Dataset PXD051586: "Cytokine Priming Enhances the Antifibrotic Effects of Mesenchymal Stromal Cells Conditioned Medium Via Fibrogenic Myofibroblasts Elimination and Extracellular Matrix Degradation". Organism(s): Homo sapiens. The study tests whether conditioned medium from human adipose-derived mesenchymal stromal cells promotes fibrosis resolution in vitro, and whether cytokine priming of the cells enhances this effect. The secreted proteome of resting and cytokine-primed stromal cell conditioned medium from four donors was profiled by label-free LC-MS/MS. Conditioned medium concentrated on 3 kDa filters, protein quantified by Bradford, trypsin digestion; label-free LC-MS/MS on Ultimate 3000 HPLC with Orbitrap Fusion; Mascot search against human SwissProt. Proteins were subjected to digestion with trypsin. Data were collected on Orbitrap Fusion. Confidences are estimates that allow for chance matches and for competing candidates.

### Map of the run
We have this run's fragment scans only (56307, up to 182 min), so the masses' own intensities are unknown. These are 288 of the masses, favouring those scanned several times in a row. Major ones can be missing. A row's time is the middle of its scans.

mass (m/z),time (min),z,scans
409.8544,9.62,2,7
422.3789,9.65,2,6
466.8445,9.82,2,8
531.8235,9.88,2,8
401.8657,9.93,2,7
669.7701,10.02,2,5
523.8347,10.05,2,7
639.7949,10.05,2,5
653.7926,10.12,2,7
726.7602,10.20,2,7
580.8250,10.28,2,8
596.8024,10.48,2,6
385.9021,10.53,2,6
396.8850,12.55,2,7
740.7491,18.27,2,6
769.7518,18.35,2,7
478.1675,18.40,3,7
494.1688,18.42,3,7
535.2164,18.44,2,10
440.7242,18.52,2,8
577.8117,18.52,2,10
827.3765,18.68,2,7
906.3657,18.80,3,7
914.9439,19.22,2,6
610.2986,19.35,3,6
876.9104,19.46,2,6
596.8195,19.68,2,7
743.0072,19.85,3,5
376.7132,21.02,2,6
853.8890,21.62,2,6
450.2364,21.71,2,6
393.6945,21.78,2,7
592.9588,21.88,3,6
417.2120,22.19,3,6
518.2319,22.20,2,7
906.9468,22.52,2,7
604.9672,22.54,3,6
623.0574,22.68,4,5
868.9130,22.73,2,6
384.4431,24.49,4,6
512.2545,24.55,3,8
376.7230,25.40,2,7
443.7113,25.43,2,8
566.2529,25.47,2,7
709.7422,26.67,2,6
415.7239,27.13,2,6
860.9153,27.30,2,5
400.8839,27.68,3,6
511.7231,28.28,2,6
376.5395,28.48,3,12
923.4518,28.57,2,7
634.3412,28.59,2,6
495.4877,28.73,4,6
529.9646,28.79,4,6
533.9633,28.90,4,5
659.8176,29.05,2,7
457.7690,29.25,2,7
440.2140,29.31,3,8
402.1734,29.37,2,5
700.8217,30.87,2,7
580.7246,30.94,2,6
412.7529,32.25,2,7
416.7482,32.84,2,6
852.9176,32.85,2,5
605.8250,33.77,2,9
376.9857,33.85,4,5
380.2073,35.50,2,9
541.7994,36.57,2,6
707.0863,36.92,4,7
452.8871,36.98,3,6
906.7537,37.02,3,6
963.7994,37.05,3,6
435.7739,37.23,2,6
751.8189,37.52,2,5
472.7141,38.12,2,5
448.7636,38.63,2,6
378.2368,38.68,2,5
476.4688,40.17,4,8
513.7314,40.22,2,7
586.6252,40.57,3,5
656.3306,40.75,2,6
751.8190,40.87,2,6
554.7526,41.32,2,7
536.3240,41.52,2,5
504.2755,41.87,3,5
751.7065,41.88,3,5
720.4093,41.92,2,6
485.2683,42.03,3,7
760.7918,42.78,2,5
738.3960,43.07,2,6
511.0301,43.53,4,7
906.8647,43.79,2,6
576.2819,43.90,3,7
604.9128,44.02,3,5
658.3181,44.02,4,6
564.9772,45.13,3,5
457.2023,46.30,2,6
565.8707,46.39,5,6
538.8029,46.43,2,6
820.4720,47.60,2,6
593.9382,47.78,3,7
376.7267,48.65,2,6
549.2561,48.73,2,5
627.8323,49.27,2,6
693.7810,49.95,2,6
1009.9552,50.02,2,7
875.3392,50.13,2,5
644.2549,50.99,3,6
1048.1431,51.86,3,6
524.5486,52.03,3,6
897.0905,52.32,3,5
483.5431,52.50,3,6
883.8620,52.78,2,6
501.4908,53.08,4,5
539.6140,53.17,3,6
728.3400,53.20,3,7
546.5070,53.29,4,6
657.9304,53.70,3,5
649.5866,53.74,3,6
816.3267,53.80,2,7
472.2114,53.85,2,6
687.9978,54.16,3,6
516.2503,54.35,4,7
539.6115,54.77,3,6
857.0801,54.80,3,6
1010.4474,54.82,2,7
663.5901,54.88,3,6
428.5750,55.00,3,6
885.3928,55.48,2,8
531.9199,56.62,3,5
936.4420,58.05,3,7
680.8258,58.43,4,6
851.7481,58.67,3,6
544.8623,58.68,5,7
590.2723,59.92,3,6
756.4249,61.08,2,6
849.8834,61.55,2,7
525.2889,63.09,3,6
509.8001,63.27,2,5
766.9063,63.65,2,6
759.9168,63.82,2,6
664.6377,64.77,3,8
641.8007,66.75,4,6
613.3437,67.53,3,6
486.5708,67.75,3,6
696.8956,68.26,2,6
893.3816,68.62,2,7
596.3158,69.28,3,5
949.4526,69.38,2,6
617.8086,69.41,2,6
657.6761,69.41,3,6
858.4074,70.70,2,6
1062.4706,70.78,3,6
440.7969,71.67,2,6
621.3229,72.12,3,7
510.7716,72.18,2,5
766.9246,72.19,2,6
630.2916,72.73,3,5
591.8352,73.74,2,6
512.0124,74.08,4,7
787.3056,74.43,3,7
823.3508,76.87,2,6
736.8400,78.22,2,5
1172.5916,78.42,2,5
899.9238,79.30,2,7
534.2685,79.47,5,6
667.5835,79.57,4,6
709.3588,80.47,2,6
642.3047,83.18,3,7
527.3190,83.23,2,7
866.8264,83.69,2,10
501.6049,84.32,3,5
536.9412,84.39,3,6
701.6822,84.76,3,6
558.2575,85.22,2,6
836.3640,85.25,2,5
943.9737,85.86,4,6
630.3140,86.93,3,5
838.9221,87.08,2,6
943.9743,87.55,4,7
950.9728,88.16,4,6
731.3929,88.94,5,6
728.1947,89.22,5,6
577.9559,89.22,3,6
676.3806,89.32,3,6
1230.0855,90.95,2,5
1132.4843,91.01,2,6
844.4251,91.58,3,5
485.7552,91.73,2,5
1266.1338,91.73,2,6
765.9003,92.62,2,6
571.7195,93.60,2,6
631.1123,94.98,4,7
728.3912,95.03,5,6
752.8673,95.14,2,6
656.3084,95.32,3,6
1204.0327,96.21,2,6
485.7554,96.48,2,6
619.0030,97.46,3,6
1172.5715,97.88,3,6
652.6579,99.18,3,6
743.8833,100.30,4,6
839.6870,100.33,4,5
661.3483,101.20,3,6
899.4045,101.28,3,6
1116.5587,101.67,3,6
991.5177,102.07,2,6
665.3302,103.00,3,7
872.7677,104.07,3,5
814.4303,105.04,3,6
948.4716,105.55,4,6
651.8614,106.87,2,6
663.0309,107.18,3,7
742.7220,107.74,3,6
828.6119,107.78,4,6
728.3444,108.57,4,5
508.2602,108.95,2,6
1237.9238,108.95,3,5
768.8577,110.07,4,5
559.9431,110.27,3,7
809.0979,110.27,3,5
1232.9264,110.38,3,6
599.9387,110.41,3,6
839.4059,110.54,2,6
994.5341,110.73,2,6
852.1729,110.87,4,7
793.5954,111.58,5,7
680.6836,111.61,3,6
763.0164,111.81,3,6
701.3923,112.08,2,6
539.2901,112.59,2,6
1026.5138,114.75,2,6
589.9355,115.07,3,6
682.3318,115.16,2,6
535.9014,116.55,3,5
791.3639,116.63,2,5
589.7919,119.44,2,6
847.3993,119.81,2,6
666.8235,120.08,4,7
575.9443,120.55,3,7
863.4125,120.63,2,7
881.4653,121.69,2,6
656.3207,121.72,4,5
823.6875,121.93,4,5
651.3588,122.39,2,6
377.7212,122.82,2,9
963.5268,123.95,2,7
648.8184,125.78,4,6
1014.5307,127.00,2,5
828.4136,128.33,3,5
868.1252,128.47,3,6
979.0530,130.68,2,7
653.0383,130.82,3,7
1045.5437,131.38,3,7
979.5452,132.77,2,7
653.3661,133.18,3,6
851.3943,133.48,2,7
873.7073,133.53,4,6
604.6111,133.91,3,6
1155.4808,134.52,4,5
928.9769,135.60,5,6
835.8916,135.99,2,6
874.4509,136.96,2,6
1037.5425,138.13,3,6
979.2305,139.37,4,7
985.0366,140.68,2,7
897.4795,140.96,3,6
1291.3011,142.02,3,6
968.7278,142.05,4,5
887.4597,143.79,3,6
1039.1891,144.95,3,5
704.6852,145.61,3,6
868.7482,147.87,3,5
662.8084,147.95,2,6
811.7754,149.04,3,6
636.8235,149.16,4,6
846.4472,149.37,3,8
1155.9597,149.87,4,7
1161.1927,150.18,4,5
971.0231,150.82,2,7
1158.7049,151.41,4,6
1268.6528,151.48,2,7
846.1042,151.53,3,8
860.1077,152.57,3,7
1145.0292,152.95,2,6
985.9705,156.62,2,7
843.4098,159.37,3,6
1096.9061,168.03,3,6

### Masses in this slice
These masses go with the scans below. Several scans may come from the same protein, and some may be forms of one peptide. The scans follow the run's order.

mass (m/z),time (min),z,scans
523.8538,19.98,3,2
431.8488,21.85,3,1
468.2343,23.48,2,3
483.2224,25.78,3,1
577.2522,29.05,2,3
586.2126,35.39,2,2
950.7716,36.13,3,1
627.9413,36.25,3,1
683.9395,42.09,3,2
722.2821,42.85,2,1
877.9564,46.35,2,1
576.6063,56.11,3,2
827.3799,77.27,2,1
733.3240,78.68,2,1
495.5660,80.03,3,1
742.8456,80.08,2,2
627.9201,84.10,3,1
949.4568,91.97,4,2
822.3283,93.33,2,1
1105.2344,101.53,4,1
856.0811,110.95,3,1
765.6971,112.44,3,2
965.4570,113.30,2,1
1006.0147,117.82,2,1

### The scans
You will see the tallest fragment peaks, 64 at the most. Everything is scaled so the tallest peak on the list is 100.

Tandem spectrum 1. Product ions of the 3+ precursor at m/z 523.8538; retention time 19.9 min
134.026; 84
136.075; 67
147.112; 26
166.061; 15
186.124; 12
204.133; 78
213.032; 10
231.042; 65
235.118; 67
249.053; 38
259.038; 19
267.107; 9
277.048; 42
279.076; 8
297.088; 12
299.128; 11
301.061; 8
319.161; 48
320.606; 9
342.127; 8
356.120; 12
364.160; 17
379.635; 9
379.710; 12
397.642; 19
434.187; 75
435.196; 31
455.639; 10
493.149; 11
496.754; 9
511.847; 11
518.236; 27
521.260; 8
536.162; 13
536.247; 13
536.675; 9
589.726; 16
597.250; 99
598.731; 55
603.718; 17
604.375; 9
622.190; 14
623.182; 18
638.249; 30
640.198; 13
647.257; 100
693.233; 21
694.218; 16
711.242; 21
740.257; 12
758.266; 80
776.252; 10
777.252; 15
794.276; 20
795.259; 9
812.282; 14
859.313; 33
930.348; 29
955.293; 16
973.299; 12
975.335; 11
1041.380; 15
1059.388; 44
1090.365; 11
Proposed peptide: C(cm)DPHEATC(cm)YDDGK (99%)
From: Fibronectin (FN1, P02751)
Ions assigned:
  147.11 y1
  204.13 y2
  319.16 y3
  434.19 y4
  597.25 y5
  299.13 y5++
  758.27 y6
  379.64 y6++
  859.31 y7
  930.35 y8
  1059.39 y9
  598.73 y10++
  647.26 y11++
  277.05 b2
  640.20 b5
  320.61 b5++
  711.24 b6
  356.12 b6++
  812.28 b7
  973.30 b8
  186.12 y2-H2O
  740.26 y6-H2O
  1041.38 y9-H2O
  589.73 y10-H2O++
  638.25 y11-H2O++
  259.04 b2-H2O
  493.15 b4-H2O
  622.19 b5-H2O
  693.23 b6-H2O
  794.28 b7-H2O
  397.64 b7-H2O++
  955.29 b8-H2O
  134.03 a1
  249.05 a2
  235.12 int(PH)
  267.11 int(HE)
  364.16 int(PHE)
  435.20 int(PHEA)
  536.25 int(PHEAT)
  136.08 Y immonium

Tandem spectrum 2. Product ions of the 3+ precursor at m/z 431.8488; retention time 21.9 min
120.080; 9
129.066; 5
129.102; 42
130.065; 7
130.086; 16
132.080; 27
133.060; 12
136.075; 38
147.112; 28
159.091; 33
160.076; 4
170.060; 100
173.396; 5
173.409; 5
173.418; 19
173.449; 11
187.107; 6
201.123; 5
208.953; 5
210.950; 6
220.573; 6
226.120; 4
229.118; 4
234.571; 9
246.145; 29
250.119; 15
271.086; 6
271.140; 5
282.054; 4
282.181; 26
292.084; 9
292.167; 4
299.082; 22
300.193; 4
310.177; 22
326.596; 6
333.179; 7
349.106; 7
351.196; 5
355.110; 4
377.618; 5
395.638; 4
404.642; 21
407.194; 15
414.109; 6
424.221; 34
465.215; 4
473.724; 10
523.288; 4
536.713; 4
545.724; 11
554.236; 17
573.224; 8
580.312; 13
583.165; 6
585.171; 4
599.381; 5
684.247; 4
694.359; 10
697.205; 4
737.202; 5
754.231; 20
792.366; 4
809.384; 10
Proposed peptide: WC(cm)HDNGVNYK (99%)
From: Fibronectin (FN1, P02751)
Ions assigned:
  147.11 y1
  310.18 y2
  424.22 y3
  523.29 y4
  580.31 y5
  694.36 y6
  809.38 y7
  473.72 y8++
  554.24 y9++
  129.10 y1-H2O
  130.09 y1-NH3
  292.17 y2-H2O
  407.19 y3-NH3
  792.37 y7-NH3
  465.22 y8-NH3++
  545.72 y9-NH3++
  697.21 b5-NH3
  349.11 b5-NH3++
  754.23 b6-NH3
  377.62 b6-NH3++
  271.14 int(NGV)
  414.11 int(C(cm)HD)
  136.08 Y immonium
  159.09 W immonium

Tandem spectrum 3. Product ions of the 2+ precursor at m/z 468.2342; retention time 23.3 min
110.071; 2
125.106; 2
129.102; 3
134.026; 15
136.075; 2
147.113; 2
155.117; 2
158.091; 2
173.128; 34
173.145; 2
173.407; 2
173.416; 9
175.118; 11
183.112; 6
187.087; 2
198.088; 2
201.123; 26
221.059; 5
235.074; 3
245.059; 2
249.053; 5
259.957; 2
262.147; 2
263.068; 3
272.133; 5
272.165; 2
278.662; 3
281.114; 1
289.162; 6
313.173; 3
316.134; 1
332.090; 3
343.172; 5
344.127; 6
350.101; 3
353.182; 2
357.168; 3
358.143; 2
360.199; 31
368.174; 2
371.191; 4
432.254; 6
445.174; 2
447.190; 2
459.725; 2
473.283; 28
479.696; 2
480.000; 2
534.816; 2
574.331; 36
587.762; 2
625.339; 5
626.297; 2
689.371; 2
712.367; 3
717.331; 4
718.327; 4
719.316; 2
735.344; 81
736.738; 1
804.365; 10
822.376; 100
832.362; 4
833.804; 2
Proposed peptide: ISC(cm)TIANR (99%)
From: Fibronectin (FN1, P02751)
Ions assigned:
  175.12 y1
  289.16 y2
  360.20 y3
  473.28 y4
  574.33 y5
  735.34 y6
  368.17 y6++
  822.38 y7
  201.12 b2
  158.09 y1-NH3
  272.13 y2-NH3
  343.17 y3-NH3
  278.66 y5-H2O++
  717.33 y6-H2O
  804.37 y7-H2O
  183.11 b2-H2O
  344.13 b3-H2O
  445.17 b4-H2O
  173.13 a2
  459.73 parent-NH3++
  221.06 int(SC(cm)-CO)
  235.07 int(C(cm)T-CO)
  245.06 int(C(cm)T-H2O)
  249.05 int(SC(cm))
  263.07 int(C(cm)T)
  332.09 int(SC(cm)T-H2O)
  350.10 int(SC(cm)T)
  447.19 int(C(cm)TIA)

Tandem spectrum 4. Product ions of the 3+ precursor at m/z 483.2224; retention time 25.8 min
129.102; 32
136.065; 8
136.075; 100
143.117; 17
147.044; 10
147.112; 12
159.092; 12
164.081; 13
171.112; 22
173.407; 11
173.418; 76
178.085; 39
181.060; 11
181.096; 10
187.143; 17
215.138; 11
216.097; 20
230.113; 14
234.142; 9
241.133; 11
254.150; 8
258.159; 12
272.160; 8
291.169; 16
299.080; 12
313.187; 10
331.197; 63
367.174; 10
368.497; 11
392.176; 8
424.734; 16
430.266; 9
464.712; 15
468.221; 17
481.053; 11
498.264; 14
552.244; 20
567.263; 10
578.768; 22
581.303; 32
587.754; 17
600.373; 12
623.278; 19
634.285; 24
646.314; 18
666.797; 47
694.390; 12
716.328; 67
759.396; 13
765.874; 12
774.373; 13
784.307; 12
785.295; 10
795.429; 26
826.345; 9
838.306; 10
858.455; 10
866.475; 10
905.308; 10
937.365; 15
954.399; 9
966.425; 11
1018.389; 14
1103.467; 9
Proposed peptide: YQC(cm)HEEGLVPSK (99%)
From: Laminin subunit beta-2 (LAMB2, P55268)
Ions assigned:
  147.11 y1
  234.14 y2
  331.20 y3
  430.27 y4
  600.37 y6
  858.46 y8
  498.26 y9++
  578.77 y10++
  905.31 b7
  1018.39 b8
  129.10 y1-H2O
  313.19 y3-H2O
  634.29 y11-NH3++
  136.08 Y immonium

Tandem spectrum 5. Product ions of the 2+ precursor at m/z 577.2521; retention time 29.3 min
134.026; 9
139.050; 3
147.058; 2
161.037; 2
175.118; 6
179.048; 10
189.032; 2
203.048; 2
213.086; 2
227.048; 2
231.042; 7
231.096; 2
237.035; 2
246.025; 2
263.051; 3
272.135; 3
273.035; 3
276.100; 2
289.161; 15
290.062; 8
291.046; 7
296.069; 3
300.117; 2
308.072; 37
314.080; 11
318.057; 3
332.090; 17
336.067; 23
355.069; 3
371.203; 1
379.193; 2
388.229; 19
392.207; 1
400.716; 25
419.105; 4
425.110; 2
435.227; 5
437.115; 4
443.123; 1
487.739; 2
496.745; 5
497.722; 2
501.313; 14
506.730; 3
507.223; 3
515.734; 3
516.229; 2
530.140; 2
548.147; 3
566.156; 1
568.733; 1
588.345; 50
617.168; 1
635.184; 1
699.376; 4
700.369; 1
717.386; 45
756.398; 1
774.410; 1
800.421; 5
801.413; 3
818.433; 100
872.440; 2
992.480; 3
Proposed peptide: unknown

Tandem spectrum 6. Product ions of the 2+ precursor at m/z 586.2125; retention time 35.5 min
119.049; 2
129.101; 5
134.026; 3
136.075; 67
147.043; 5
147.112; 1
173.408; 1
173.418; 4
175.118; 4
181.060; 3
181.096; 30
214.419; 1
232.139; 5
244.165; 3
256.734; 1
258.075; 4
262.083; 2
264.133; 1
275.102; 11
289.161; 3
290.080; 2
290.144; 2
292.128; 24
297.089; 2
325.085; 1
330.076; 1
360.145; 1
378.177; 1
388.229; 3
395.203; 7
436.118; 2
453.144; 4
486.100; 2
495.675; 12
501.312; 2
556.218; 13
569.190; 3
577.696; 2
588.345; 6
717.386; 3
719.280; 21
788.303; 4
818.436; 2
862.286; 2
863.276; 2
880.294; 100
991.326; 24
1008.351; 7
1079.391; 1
Proposed peptide: YQC(cm)YC(cm)YGR (99%)
From: Fibronectin (FN1, P02751)
Ions assigned:
  175.12 y1
  232.14 y2
  395.20 y3
  556.22 y4
  719.28 y5
  360.15 y5++
  880.29 y6
  1008.35 y7
  292.13 b2
  453.14 b3
  378.18 y3-NH3
  863.28 y6-NH3
  991.33 y7-NH3
  275.10 b2-NH3
  436.12 b3-NH3
  264.13 a2
  577.70 parent-NH3++
  262.08 int(QC(cm)-CO)
  290.08 int(QC(cm))
  297.09 int(C(cm)Y-CO)
  325.09 int(C(cm)Y)
  486.10 int(C(cm)YC(cm))
  136.08 Y immonium

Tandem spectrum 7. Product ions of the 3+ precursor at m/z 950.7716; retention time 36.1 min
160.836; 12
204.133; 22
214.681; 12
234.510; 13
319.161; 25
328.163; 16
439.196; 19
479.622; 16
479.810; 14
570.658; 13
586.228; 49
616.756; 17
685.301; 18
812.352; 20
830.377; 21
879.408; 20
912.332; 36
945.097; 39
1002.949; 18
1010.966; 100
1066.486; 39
Proposed peptide: QAQQM(ox)VQPQSPVAVSQSKPGC(cm)YDN(deam)GK (60%)
From: Fibronectin (FN1, P02751), if the peptide is right
Ions assigned:
  204.13 y2
  319.16 y3
  912.33 y8
  1010.97 y19++
  328.16 b3
  830.38 b7
  1066.49 y20-NH3++
  439.20 b4-NH3
  586.23 b5-NH3
  685.30 b6-NH3
  945.10 parent-NH3+++

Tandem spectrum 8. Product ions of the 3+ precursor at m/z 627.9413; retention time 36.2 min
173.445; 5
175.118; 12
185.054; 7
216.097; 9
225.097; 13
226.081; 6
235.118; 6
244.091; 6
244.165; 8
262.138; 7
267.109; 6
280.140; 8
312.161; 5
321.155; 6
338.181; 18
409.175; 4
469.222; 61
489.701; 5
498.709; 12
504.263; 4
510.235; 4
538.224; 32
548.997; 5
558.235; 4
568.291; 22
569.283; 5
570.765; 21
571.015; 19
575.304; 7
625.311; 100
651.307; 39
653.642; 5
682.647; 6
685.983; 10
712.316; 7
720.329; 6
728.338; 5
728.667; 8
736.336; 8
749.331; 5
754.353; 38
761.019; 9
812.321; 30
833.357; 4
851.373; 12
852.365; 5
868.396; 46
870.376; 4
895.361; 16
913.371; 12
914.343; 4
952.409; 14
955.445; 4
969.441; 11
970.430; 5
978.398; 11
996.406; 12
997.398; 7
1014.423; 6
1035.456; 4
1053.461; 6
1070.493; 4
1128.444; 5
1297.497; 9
Proposed peptide: AAHEEIC(cm)TTNEGVMYR (99%)
From: Fibronectin (FN1, P02751)
Ions assigned:
  175.12 y1
  338.18 y2
  469.22 y3
  235.12 y3++
  568.29 y4
  625.31 y5
  754.35 y6
  868.40 y7
  969.44 y8
  1070.49 y9
  870.38 y14++
  280.14 b3
  538.22 b5
  651.31 b6
  812.32 b7
  913.37 b8
  1014.42 b9
  321.16 y2-NH3
  736.34 y6-H2O
  851.37 y7-NH3
  952.41 y8-NH3
  1053.46 y9-NH3
  895.36 b8-H2O
  996.41 b9-H2O
  498.71 b9-H2O++
  1297.50 b12-NH3
  216.10 int(TN)
  226.08 int(NE-H2O)
  244.09 int(NE)
  267.11 int(HE)

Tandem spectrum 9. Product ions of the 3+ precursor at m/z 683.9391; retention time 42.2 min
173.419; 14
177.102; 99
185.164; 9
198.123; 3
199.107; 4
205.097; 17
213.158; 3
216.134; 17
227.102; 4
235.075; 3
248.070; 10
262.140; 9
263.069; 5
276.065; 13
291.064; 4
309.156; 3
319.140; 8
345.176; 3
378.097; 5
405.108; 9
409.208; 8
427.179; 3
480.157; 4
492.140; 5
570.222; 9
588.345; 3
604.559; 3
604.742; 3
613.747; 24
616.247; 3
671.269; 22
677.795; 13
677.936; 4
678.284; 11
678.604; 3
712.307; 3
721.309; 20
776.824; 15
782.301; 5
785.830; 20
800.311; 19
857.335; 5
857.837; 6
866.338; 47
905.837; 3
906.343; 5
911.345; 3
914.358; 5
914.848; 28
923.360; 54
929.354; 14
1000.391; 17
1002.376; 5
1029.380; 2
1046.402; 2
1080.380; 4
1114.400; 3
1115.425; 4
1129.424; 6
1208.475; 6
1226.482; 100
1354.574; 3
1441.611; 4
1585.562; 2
Proposed peptide: GFNC(cm)ESKPEAEETC(cm)FDK (99%)
From: Fibronectin (FN1, P02751)
Ions assigned:
  262.14 y2
  409.21 y3
  570.22 y4
  671.27 y5
  800.31 y6
  929.35 y7
  1000.39 y8
  1129.42 y9
  1226.48 y10
  613.75 y10++
  1354.57 y11
  677.80 y11++
  1441.61 y12
  721.31 y12++
  785.83 y13++
  866.34 y14++
  923.36 y15++
  205.10 b2
  319.14 b3
  480.16 b4
  782.30 y6-H2O
  911.35 y7-H2O
  1208.48 y10-H2O
  604.74 y10-H2O++
  712.31 y12-H2O++
  776.82 y13-H2O++
  857.34 y14-H2O++
  914.36 y15-H2O++
  914.85 y15-NH3++
  177.10 a2
  677.94 parent-H2O+++
  198.12 int(SK-H2O)
  199.11 int(PE-CO)
  216.13 int(SK)
  227.10 int(PE)
  235.08 int(TC(cm)-CO)
  248.07 int(NC(cm)-CO)
  263.07 int(TC(cm))
  276.07 int(NC(cm))
  291.06 int(C(cm)E)
  345.18 int(ESK)
  378.10 int(C(cm)ES)
  405.11 int(NC(cm)E)
  427.18 int(PEAE)
  492.14 int(NC(cm)ES)
  857.84 y14-H2O++ isotope

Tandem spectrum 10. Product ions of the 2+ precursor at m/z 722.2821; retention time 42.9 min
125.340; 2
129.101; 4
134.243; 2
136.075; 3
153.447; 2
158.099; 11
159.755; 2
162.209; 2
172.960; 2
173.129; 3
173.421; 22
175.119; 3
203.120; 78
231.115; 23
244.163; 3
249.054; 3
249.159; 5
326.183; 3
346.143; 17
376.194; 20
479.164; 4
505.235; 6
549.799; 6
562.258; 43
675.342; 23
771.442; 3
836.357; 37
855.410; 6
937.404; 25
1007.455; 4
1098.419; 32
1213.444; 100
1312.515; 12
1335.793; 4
Proposed peptide: MVDC(cm)TC(cm)LGEGSGR (99%)
From: Fibronectin (FN1, P02751)
Ions assigned:
  175.12 y1
  376.19 y4
  505.24 y5
  562.26 y6
  675.34 y7
  836.36 y8
  937.40 y9
  1098.42 y10
  1213.44 y11
  1312.52 y12
  231.12 b2
  346.14 b3
  203.12 a2

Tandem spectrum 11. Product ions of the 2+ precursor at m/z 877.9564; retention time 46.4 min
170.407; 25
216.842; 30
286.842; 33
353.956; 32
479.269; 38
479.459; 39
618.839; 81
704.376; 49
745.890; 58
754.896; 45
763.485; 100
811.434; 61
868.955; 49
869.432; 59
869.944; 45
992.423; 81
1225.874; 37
Proposed peptide: not identified

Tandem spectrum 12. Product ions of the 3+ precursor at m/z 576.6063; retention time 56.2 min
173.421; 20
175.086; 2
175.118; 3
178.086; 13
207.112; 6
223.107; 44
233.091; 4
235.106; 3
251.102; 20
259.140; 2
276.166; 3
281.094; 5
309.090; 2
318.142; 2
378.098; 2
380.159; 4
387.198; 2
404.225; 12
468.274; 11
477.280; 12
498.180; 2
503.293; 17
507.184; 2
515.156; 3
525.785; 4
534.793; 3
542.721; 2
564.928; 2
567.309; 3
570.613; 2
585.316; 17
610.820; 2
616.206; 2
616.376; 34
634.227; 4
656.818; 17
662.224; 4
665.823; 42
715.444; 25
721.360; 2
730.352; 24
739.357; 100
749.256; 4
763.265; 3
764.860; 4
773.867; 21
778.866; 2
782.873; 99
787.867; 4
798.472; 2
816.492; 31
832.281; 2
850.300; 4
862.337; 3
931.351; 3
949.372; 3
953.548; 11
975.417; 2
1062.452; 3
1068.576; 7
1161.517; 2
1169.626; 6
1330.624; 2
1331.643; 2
Proposed peptide: YSFC(cm)TDHTVLVQTR (99%)
From: Fibronectin (FN1, P02751)
Ions assigned:
  175.12 y1
  276.17 y2
  404.23 y3
  503.29 y4
  616.38 y5
  715.44 y6
  816.49 y7
  953.55 y8
  477.28 y8++
  1068.58 y9
  534.79 y9++
  1169.63 y10
  585.32 y10++
  665.82 y11++
  739.36 y12++
  782.87 y13++
  251.10 b2
  507.18 b8++
  259.14 y2-NH3
  387.20 y3-NH3
  468.27 y8-H2O++
  525.79 y9-H2O++
  656.82 y11-H2O++
  730.35 y12-H2O++
  773.87 y13-H2O++
  233.09 b2-H2O
  380.16 b3-H2O
  498.18 b8-H2O++
  223.11 a2
  207.11 int(SF-CO)
  235.11 int(SF)
  281.09 int(FC(cm)-CO)
  309.09 int(FC(cm))
  378.10 int(C(cm)TD)
  515.16 int(C(cm)TDH)

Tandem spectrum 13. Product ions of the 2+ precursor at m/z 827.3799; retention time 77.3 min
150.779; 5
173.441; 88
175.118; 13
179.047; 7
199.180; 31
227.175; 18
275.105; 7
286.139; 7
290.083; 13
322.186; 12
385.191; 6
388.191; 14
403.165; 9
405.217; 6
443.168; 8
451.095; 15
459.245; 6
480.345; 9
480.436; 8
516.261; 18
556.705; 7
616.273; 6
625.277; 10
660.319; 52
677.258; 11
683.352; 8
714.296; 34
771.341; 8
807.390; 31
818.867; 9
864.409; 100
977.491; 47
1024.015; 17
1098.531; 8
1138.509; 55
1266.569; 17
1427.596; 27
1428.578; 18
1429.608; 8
Proposed peptide: LLC(cm)QC(cm)LGFGSGHFR (99%)
From: Fibronectin (FN1, P02751)
Ions assigned:
  175.12 y1
  322.19 y2
  459.25 y3
  516.26 y4
  660.32 y6
  807.39 y7
  864.41 y8
  977.49 y9
  1266.57 y11
  1427.60 y12
  714.30 y12++
  227.18 b2
  388.19 b3
  677.26 b5
  1138.51 b10
  625.28 y11-NH3++
  199.18 a2
  818.87 parent-NH3++
  275.11 int(LC(cm))
  403.17 int(LC(cm)Q)
  451.10 int(C(cm)QC(cm))

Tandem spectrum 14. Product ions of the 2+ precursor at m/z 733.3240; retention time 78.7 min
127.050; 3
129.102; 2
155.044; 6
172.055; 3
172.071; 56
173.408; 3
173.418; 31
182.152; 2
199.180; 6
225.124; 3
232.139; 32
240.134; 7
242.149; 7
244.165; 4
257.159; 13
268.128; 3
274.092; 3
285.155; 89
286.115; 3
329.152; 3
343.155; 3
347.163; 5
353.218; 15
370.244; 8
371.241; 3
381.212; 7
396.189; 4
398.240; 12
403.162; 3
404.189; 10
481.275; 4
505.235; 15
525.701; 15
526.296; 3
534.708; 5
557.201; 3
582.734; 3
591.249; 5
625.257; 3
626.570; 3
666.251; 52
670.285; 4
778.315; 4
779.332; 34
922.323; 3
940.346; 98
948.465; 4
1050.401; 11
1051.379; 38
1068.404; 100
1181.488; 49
Proposed peptide: GNLLQC(cm)IC(cm)TGN(deam)GR (98%)
From: Fibronectin (FN1, P02751)
Ions assigned:
  232.14 y2
  347.16 y3
  404.19 y4
  505.24 y5
  666.25 y6
  779.33 y7
  940.35 y8
  1068.40 y9
  534.71 y9++
  1181.49 y10
  591.25 y10++
  172.07 b2
  285.16 b3
  398.24 b4
  526.30 b5
  1050.40 y9-H2O
  1051.38 y9-NH3
  525.70 y9-H2O++
  582.73 y10-NH3++
  155.04 b2-NH3
  268.13 b3-NH3
  381.21 b4-NH3
  670.29 b6-NH3
  257.16 a3
  370.24 a4
  242.15 int(LQ)
  403.16 int(LQC(cm))

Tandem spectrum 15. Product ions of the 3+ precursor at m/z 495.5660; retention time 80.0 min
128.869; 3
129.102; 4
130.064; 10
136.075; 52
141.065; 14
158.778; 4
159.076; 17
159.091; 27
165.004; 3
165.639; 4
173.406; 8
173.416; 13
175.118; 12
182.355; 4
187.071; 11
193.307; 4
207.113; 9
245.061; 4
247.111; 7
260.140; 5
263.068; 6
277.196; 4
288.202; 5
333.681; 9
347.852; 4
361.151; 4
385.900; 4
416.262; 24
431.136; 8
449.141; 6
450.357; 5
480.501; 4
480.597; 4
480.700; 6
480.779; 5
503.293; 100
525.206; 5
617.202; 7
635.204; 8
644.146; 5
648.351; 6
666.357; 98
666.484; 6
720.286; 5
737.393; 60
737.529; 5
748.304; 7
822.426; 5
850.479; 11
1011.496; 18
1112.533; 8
Proposed peptide: GEWTC(cm)IAYSQLR (99%)
From: Fibronectin (FN1, P02751)
Ions assigned:
  175.12 y1
  288.20 y2
  416.26 y3
  503.29 y4
  666.36 y5
  333.68 y5++
  737.39 y6
  850.48 y7
  1011.50 y8
  1112.53 y9
  187.07 b2
  635.20 b5
  748.30 b6
  648.35 y5-H2O
  617.20 b5-H2O
  159.08 a2
  245.06 int(TC(cm)-H2O)
  263.07 int(TC(cm))
  136.08 Y immonium
  159.09 W immonium

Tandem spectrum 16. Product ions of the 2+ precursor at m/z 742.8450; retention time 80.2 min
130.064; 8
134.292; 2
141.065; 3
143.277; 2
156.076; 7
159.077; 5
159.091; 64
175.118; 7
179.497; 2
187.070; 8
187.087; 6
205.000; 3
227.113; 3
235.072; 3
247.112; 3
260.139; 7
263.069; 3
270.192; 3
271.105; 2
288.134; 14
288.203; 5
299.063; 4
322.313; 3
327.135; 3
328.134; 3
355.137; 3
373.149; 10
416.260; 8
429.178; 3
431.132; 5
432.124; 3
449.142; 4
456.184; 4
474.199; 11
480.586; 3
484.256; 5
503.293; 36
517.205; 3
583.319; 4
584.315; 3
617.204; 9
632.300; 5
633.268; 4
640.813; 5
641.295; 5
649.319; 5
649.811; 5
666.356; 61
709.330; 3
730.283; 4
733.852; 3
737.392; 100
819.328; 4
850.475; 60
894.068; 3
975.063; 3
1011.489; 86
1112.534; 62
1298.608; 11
Same neutral mass as scan 15, at another charge and at about the same time. The peaks in common include that scan's y2, y3, y4, y5, y6, y7, y8 and y9.
Proposed peptide: GEWTC(cm)IAYSQLR (99%)
From: Fibronectin (FN1, P02751)
Ions assigned:
  175.12 y1
  288.20 y2
  416.26 y3
  503.29 y4
  666.36 y5
  737.39 y6
  850.48 y7
  1011.49 y8
  1112.53 y9
  1298.61 y10
  649.81 y10++
  187.07 b2
  373.15 b3
  474.20 b4
  819.33 b7
  270.19 y2-H2O
  649.32 y5-NH3
  640.81 y10-H2O++
  641.30 y10-NH3++
  355.14 b3-H2O
  456.18 b4-H2O
  617.20 b5-H2O
  730.28 b6-H2O
  159.08 a2
  235.07 int(TC(cm)-CO)
  260.14 int(WT-CO)
  263.07 int(TC(cm))
  288.13 int(WT)
  159.09 W immonium

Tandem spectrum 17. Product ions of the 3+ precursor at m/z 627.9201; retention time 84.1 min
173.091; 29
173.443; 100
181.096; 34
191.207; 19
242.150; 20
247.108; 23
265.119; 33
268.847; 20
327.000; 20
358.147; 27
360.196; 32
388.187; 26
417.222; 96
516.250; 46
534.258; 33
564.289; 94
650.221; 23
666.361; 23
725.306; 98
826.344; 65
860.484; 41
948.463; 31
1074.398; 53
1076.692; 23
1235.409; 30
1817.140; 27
Proposed peptide: EYLGAIC(cm)SC(cm)TC(cm)FGGQR (99%)
From: Fibronectin (FN1, P02751)
Ions assigned:
  360.20 y3
  417.22 y4
  564.29 y5
  725.31 y6
  826.34 y7
  1074.40 y9
  1235.41 y10
  534.26 b5
  388.19 b3-H2O
  516.25 b5-H2O
  265.12 a2
  242.15 int(LGA)

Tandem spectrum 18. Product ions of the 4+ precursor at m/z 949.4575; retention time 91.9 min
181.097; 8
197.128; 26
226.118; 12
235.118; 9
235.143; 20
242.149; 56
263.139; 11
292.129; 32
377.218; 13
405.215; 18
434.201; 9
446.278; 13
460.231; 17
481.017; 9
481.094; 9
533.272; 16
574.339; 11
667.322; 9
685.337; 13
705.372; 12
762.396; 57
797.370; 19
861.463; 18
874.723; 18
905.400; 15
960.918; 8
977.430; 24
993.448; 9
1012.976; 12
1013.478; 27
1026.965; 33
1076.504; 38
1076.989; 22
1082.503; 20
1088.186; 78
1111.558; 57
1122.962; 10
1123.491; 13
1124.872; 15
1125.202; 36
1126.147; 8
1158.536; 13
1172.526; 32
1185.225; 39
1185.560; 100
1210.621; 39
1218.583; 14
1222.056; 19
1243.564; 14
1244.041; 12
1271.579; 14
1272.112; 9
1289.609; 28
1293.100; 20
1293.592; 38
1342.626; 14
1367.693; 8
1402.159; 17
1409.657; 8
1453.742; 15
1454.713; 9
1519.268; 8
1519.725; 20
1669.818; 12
Proposed peptide: AAVYQPQPHPQPPPYGHC(cm)VTDSGVVYSVGMQWLK (90%)
From: Fibronectin (FN1, P02751)
Ions assigned:
  446.28 y3
  574.34 y4
  705.37 y5
  762.40 y6
  861.46 y7
  1111.56 y9
  1210.62 y10
  1453.74 y13
  1669.82 y15
  1289.61 y23++
  1402.16 y25++
  1088.19 y29+++
  1185.23 y31+++
  242.15 b3
  405.22 b4
  533.27 b5
  1243.56 b23++
  1293.10 b24++
  1342.63 b25++
  377.22 a4
  460.23 int(PQPH)
  685.34 int(PQPHPQ)
  1185.56 y31+++ isotope
  1293.59 b24++ isotope

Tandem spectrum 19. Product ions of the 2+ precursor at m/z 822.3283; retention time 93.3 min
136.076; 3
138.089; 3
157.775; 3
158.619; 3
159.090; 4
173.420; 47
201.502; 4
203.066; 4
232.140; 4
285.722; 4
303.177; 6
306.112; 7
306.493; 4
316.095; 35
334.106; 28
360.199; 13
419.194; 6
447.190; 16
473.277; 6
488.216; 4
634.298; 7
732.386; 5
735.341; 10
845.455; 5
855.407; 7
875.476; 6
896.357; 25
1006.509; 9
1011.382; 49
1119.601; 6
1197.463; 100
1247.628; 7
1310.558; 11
Proposed peptide: DSMIWDC(cm)TC(cm)IGAGR (99%)
From: Fibronectin (FN1, P02751)
Ions assigned:
  232.14 y2
  303.18 y3
  360.20 y4
  473.28 y5
  634.30 y6
  735.34 y7
  896.36 y8
  1011.38 y9
  1197.46 y10
  1310.56 y11
  203.07 b2
  334.11 b3
  447.19 b4
  316.10 b3-H2O
  306.11 a3
  419.19 a4
  159.09 W immonium

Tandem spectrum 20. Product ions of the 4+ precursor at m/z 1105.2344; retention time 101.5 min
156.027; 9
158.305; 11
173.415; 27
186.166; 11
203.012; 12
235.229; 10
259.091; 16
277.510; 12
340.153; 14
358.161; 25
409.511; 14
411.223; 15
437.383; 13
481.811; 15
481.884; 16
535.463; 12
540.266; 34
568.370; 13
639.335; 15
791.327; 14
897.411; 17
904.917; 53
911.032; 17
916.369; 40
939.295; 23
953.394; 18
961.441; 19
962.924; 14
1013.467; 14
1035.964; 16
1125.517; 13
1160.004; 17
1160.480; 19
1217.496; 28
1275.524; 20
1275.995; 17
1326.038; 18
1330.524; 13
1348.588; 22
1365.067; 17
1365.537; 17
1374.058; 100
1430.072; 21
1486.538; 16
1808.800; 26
Proposed peptide: EEVVTVGNSVNEGLNQPTDDSC(cm)FDPYTVSHYAVGDEWER with an M+2 precursor (80%)
From: Fibronectin (FN1, P02751), if the peptide is right
Ions assigned:
  791.33 y6
  961.44 y8
  1348.59 y11
  1808.80 y15
  904.92 y15++
  1035.96 y17++
  1160.00 y19++
  1217.50 y20++
  1374.06 y23++
  916.37 y23+++
  259.09 b2
  358.16 b3
  1365.07 y23-H2O++
  1365.54 y23-NH3++
  340.15 b3-H2O
  540.27 b5-H2O
  639.34 b6-H2O

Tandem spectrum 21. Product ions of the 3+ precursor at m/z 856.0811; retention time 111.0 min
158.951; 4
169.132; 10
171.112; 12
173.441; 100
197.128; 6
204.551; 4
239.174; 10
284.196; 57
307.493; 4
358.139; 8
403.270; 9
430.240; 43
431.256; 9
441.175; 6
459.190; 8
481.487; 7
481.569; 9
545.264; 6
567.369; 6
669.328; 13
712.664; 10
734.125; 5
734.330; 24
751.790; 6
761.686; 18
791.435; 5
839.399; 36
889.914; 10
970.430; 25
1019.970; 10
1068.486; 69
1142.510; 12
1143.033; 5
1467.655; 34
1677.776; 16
Proposed peptide: GLLFPVC(cm)TPLPVEGELC(cm)HDPASR (99%)
From: Dickkopf-related protein 3 (DKK3, Q9UBP4)
Ions assigned:
  430.24 y4
  545.26 y5
  1467.66 y13
  734.33 y13++
  1677.78 y15
  839.40 y15++
  889.91 y16++
  970.43 y17++
  1019.97 y18++
  1068.49 y19++
  761.69 y20+++
  171.11 b2
  284.20 b3
  169.13 int(PV-CO)
  197.13 int(PV)
  459.19 int(PVC(cm)T)
  669.33 int(PVC(cm)TPL)

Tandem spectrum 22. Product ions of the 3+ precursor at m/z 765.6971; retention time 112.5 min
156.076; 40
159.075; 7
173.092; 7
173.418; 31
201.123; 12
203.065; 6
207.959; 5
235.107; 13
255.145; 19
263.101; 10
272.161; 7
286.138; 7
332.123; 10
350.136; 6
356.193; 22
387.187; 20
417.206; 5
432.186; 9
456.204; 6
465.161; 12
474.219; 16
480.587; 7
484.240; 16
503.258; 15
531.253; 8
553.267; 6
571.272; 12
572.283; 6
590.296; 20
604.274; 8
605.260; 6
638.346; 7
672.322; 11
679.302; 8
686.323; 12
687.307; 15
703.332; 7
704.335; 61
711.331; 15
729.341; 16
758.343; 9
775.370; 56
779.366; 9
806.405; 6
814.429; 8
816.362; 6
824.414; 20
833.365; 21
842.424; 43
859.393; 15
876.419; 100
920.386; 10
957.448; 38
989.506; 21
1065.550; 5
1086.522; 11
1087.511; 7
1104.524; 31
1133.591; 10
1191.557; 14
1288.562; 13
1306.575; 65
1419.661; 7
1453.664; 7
Proposed peptide: TGLDSPTGIDFSDITANSFTVH (99%)
From: Fibronectin (FN1, P02751)
Ions assigned:
  156.08 y1
  255.15 y2
  356.19 y3
  503.26 y4
  590.30 y5
  704.34 y6
  775.37 y7
  876.42 y8
  989.51 y9
  1453.66 y13
  159.08 b2
  272.16 b3
  387.19 b4
  474.22 b5
  571.27 b6
  672.32 b7
  729.34 b8
  842.42 b9
  957.45 b10
  1104.52 b11
  1191.56 b12
  1306.58 b13
  1419.66 b14
  572.28 y5-H2O
  686.32 y6-H2O
  687.31 y6-NH3
  758.34 y7-NH3
  859.39 y8-NH3
  1087.51 y10-NH3
  456.20 b5-H2O
  553.27 b6-H2O
  711.33 b8-H2O
  824.41 b9-H2O
  1086.52 b11-H2O
  1288.56 b13-H2O
  814.43 a9
  173.09 int(TA)
  201.12 int(TV)
  203.07 int(DS)
  235.11 int(FS)
  263.10 int(DF)
  286.14 int(GLD)
  332.12 int(DFS-H2O)
  350.14 int(DFS)
  465.16 int(DFSD)
  484.24 int(PTGID)

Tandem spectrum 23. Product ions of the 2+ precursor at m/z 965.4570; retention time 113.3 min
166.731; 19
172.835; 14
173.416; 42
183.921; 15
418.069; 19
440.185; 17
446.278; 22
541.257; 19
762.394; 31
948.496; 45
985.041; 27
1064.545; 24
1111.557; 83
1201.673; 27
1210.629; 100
Compared with scan 18, this peptide measures about 1864.90 Da lighter. Recurring here: that scan's y3, y6, y9 and y10.
Proposed peptide: C(cm)VTDSGVVYSVGMQWLK (90%)
From: Fibronectin (FN1, P02751)
Ions assigned:
  446.28 y3
  762.39 y6
  948.50 y8
  1111.56 y9
  1210.63 y10

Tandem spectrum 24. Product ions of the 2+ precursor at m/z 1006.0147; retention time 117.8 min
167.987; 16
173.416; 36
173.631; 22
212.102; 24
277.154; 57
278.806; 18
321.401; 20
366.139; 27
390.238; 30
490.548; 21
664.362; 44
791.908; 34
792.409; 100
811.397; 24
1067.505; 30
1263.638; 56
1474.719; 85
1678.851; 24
Proposed peptide: YLIFPNPVC(cm)LEPGISYK (90%)
From: Laminin subunit beta-2 (LAMB2, P55268)
Ions assigned:
  664.36 y6
  1067.51 y9
  1474.72 y13
  811.40 y14++
  277.15 b2
  390.24 b3
  212.10 int(PN)

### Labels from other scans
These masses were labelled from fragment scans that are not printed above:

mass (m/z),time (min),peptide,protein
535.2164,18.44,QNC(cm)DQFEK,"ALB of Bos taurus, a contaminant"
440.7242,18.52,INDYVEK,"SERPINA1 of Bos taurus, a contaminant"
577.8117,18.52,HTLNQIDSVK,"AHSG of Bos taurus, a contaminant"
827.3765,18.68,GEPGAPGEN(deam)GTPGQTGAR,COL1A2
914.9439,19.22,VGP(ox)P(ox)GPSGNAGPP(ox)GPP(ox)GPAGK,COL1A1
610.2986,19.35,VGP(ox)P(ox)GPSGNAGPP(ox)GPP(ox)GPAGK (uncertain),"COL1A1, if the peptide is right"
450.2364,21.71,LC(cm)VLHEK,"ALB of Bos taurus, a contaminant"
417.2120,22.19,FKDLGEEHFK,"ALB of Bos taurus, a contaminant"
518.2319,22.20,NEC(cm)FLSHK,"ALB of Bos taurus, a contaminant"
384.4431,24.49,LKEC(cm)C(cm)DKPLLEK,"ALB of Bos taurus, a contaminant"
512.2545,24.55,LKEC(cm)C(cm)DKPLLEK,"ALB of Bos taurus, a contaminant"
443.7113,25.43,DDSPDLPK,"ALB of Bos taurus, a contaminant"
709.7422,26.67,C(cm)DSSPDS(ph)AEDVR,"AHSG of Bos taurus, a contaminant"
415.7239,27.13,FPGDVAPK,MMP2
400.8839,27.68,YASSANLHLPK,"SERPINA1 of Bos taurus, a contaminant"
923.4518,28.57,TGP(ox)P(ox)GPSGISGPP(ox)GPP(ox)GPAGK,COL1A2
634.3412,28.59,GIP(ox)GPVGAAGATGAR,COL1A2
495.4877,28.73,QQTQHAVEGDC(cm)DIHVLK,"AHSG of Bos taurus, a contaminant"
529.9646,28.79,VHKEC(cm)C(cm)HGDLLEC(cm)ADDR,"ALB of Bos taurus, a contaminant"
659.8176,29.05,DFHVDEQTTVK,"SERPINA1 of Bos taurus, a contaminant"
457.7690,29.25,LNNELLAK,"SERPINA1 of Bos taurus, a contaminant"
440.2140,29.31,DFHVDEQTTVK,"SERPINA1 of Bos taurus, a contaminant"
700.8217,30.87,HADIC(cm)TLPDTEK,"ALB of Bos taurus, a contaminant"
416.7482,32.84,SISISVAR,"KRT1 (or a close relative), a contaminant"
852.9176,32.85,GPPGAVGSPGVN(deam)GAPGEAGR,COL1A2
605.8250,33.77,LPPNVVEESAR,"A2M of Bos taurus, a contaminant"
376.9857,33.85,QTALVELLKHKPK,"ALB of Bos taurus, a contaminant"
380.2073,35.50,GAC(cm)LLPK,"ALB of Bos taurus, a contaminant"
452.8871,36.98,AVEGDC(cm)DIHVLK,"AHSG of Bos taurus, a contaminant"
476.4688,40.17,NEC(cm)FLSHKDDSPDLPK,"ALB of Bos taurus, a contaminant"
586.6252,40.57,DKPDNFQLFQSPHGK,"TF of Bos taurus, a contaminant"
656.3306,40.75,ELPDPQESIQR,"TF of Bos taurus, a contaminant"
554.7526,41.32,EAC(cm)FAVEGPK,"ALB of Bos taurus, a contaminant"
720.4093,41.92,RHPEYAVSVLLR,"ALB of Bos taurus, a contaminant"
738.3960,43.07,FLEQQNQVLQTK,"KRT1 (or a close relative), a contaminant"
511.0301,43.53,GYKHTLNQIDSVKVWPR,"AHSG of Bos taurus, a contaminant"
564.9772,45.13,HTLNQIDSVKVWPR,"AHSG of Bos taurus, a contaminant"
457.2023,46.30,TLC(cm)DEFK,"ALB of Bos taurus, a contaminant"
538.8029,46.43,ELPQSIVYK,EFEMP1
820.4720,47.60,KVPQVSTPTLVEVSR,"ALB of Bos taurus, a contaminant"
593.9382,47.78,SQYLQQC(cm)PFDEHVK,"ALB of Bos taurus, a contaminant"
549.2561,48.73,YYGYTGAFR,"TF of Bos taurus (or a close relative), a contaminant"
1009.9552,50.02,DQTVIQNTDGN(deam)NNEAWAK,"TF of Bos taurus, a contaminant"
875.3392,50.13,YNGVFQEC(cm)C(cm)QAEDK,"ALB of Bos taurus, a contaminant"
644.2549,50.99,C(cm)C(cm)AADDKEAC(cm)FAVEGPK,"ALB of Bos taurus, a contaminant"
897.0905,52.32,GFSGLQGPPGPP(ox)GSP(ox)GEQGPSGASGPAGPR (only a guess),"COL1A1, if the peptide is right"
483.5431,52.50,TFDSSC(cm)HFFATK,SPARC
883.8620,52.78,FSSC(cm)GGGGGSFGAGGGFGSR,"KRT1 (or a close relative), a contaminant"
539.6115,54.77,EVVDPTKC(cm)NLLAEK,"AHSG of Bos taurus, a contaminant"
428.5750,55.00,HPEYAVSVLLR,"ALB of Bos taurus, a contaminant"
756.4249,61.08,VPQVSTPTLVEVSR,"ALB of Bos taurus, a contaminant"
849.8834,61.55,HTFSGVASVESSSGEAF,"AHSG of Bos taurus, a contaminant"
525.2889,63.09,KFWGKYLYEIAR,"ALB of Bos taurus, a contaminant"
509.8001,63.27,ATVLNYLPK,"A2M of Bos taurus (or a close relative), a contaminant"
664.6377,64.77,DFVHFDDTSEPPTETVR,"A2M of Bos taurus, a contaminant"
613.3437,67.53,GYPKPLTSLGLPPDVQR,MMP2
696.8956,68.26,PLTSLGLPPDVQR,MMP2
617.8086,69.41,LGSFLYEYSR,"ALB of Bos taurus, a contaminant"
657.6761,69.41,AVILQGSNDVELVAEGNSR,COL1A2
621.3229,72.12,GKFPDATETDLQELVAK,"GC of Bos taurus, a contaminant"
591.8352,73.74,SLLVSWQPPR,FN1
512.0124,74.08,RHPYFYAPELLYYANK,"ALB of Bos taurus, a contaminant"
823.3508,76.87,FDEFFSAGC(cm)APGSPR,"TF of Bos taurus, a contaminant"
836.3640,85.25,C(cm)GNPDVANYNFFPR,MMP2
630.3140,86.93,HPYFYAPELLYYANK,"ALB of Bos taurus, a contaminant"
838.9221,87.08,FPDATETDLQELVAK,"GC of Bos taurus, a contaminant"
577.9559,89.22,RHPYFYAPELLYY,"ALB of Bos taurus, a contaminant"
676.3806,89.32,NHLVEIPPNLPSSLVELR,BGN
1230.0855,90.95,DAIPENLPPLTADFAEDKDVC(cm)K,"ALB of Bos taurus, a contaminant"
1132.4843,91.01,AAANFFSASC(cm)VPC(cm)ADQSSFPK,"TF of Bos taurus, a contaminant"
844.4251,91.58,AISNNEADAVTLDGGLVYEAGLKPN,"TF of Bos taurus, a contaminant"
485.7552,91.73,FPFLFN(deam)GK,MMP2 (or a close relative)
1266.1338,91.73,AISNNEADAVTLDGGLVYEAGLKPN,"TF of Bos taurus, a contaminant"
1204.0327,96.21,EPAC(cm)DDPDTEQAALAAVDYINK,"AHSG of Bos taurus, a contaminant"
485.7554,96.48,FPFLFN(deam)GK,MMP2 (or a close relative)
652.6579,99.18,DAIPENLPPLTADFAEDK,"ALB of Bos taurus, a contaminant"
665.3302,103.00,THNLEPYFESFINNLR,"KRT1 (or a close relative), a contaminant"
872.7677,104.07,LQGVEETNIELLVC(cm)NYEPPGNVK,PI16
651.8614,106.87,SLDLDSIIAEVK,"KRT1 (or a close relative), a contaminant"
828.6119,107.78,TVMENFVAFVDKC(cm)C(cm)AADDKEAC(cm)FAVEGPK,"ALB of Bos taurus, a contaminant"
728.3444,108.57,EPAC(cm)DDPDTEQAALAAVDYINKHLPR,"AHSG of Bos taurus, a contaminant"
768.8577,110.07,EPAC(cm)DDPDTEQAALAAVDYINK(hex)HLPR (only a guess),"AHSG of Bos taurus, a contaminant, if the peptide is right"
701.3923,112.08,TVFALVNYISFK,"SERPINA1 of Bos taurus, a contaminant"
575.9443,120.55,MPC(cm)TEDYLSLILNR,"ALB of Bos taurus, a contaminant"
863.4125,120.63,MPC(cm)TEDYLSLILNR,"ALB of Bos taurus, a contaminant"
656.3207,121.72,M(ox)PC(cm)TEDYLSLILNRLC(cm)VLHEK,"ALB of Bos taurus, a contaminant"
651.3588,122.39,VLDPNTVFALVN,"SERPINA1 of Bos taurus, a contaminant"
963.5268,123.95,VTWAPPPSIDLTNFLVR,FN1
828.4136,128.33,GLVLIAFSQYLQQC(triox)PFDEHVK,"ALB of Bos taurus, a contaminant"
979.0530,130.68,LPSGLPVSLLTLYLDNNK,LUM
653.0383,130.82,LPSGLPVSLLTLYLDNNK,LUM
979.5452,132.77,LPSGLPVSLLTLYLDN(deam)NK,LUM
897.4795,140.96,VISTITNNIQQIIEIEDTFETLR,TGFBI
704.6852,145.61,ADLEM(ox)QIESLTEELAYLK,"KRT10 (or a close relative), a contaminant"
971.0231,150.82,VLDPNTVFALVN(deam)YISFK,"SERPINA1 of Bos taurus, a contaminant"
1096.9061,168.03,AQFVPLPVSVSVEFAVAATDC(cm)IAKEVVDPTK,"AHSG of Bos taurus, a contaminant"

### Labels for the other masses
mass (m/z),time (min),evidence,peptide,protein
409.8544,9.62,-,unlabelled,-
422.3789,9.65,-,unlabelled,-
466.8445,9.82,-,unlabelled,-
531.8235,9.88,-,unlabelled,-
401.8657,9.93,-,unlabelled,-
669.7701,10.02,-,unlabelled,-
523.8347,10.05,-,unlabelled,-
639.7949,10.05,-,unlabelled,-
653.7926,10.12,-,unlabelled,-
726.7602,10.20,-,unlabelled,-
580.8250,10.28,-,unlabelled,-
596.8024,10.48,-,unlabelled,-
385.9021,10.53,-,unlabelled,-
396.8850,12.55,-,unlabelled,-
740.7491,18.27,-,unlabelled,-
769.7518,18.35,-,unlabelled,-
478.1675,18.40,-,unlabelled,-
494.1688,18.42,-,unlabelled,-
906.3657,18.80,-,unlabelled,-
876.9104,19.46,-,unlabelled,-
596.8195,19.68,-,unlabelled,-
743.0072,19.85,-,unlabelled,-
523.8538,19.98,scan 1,C(cm)DPHEATC(cm)YDDGK,FN1
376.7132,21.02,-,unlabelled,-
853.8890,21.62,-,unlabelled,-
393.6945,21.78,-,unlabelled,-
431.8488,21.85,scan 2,WC(cm)HDNGVNYK,FN1
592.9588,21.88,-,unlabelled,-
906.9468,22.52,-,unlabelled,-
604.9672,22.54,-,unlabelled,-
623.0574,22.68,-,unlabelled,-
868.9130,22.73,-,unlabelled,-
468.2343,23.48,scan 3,ISC(cm)TIANR,FN1
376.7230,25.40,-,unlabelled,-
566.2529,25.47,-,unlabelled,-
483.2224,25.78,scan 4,YQC(cm)HEEGLVPSK,LAMB2
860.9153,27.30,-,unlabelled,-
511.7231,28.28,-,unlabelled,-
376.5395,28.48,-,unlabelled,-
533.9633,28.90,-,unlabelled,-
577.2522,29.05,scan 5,unlabelled,-
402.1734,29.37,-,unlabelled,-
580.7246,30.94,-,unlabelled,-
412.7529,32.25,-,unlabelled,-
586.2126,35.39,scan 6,YQC(cm)YC(cm)YGR,FN1
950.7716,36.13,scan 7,QAQQM(ox)VQPQSPVAVSQSKPGC(cm)YDN(deam)GK (uncertain),"FN1, if the peptide is right"
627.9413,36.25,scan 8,AAHEEIC(cm)TTNEGVMYR,FN1
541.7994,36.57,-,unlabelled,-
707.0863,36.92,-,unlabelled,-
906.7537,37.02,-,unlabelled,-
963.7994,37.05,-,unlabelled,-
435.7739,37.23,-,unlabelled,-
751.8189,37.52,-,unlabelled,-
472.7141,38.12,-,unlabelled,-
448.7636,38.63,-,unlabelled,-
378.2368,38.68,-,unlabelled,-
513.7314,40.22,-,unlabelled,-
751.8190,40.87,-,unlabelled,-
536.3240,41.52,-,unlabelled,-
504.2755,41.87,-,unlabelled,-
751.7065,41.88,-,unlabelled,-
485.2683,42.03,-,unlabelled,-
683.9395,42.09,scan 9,GFNC(cm)ESKPEAEETC(cm)FDK,FN1
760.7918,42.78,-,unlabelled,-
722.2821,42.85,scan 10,MVDC(cm)TC(cm)LGEGSGR,FN1
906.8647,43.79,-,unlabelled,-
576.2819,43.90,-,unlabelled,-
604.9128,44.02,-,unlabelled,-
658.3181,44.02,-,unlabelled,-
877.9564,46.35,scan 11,unlabelled,-
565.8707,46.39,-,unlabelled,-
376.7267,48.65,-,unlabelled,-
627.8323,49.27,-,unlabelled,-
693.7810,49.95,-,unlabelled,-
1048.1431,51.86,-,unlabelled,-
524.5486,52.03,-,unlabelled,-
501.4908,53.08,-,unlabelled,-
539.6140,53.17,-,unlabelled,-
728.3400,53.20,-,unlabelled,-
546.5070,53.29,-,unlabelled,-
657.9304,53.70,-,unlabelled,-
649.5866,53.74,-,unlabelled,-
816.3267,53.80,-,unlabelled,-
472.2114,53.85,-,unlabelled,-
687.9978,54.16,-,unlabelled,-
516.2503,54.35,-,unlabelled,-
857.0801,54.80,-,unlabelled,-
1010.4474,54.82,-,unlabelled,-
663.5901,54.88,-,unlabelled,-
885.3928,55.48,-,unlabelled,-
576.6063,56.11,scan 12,YSFC(cm)TDHTVLVQTR,FN1
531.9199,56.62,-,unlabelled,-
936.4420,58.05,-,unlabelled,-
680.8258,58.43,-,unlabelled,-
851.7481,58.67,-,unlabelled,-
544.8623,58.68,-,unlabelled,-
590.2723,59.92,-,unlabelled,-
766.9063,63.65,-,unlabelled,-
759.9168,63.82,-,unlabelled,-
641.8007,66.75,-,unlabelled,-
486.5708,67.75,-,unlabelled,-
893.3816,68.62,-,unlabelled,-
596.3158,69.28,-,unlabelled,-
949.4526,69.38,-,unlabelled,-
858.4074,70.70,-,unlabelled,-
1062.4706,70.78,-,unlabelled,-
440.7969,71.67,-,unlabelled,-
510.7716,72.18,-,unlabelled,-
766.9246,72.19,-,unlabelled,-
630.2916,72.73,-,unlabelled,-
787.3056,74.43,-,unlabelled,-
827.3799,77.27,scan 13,LLC(cm)QC(cm)LGFGSGHFR,FN1
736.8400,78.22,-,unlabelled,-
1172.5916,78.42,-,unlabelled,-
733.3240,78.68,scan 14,GNLLQC(cm)IC(cm)TGN(deam)GR,FN1
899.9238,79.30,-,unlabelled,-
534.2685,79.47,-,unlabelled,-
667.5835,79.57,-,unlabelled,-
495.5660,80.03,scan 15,GEWTC(cm)IAYSQLR,FN1
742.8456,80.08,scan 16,GEWTC(cm)IAYSQLR,FN1
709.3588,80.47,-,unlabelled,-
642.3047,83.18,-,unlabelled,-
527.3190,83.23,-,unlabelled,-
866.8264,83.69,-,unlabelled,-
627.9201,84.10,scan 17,EYLGAIC(cm)SC(cm)TC(cm)FGGQR,FN1
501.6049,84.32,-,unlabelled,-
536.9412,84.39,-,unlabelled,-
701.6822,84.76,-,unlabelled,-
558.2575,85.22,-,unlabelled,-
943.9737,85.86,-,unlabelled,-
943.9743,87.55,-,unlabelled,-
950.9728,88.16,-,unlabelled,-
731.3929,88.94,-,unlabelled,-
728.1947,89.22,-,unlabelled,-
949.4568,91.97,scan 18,AAVYQPQPHPQPPPYGHC(cm)VTDSGVVYSVGMQWLK,FN1
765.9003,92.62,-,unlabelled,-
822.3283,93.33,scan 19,DSMIWDC(cm)TC(cm)IGAGR,FN1
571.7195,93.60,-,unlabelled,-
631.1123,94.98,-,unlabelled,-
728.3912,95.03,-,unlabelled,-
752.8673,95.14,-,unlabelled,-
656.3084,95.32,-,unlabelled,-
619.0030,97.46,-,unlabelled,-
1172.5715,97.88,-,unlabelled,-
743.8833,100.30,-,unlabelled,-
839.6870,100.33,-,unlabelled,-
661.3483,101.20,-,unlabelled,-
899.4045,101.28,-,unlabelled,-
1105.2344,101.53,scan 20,EEVVTVGNSVNEGLNQPTDDSC(cm)FDPYTVSHYAVGDEWER with an M+2 precursor (uncertain),"FN1, if the peptide is right"
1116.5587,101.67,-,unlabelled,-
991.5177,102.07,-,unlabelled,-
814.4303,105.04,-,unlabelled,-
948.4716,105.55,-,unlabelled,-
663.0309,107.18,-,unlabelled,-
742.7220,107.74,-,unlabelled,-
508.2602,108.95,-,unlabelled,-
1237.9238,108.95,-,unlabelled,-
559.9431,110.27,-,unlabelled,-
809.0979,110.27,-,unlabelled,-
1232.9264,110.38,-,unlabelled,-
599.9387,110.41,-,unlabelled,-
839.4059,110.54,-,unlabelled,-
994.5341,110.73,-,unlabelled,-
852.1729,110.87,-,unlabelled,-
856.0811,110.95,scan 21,GLLFPVC(cm)TPLPVEGELC(cm)HDPASR,DKK3
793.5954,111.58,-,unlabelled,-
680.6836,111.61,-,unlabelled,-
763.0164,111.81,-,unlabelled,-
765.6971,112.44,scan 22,TGLDSPTGIDFSDITANSFTVH,FN1
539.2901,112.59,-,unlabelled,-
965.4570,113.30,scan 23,C(cm)VTDSGVVYSVGMQWLK,FN1
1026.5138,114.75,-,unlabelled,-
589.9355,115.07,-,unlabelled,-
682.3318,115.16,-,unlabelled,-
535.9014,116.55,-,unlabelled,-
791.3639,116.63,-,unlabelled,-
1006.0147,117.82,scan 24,YLIFPNPVC(cm)LEPGISYK,LAMB2
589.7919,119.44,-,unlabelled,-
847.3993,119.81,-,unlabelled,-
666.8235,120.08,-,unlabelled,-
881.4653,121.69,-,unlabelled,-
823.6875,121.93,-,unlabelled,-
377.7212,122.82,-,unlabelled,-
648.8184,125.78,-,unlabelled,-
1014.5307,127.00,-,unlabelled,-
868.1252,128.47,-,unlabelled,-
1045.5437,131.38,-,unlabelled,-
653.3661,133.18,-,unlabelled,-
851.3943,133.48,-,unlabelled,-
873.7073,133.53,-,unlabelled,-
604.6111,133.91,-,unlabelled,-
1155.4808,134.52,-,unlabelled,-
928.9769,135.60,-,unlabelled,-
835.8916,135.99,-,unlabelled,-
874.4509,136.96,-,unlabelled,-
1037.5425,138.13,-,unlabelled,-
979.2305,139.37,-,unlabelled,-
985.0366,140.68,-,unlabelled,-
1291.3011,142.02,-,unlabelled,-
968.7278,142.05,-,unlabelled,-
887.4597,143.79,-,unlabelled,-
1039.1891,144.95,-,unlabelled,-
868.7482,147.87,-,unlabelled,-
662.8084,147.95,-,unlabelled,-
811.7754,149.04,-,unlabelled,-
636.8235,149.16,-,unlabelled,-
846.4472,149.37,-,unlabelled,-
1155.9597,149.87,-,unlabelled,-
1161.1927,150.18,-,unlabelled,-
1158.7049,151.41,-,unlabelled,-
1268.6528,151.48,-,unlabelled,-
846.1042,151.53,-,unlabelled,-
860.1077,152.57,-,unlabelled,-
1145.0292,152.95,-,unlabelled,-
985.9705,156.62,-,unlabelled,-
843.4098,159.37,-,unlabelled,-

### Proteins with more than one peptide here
- Scans 1, 2, 3, 6, 8, 9, 10, 12, 13, 14, 15, 16, 17, 18, 19, 22 and 23: 16 peptides of Fibronectin (FN1, P02751). These scans cover residues 84-100, 117-130, 133-140, 210-222, 253-265, 291-324, 398-411, 464-479, 504-515, 585-592, 1447-1468, 2322-2335, 2341-2350, 2379-2391 and 2402-2417 of its 2477 residues. Scans 7 and 20 may belong here too.
- Scans 4 and 24: 2 peptides of Laminin subunit beta-2 (LAMB2, P55268). These scans cover residues 674-690 and 747-758 of its 1798 residues.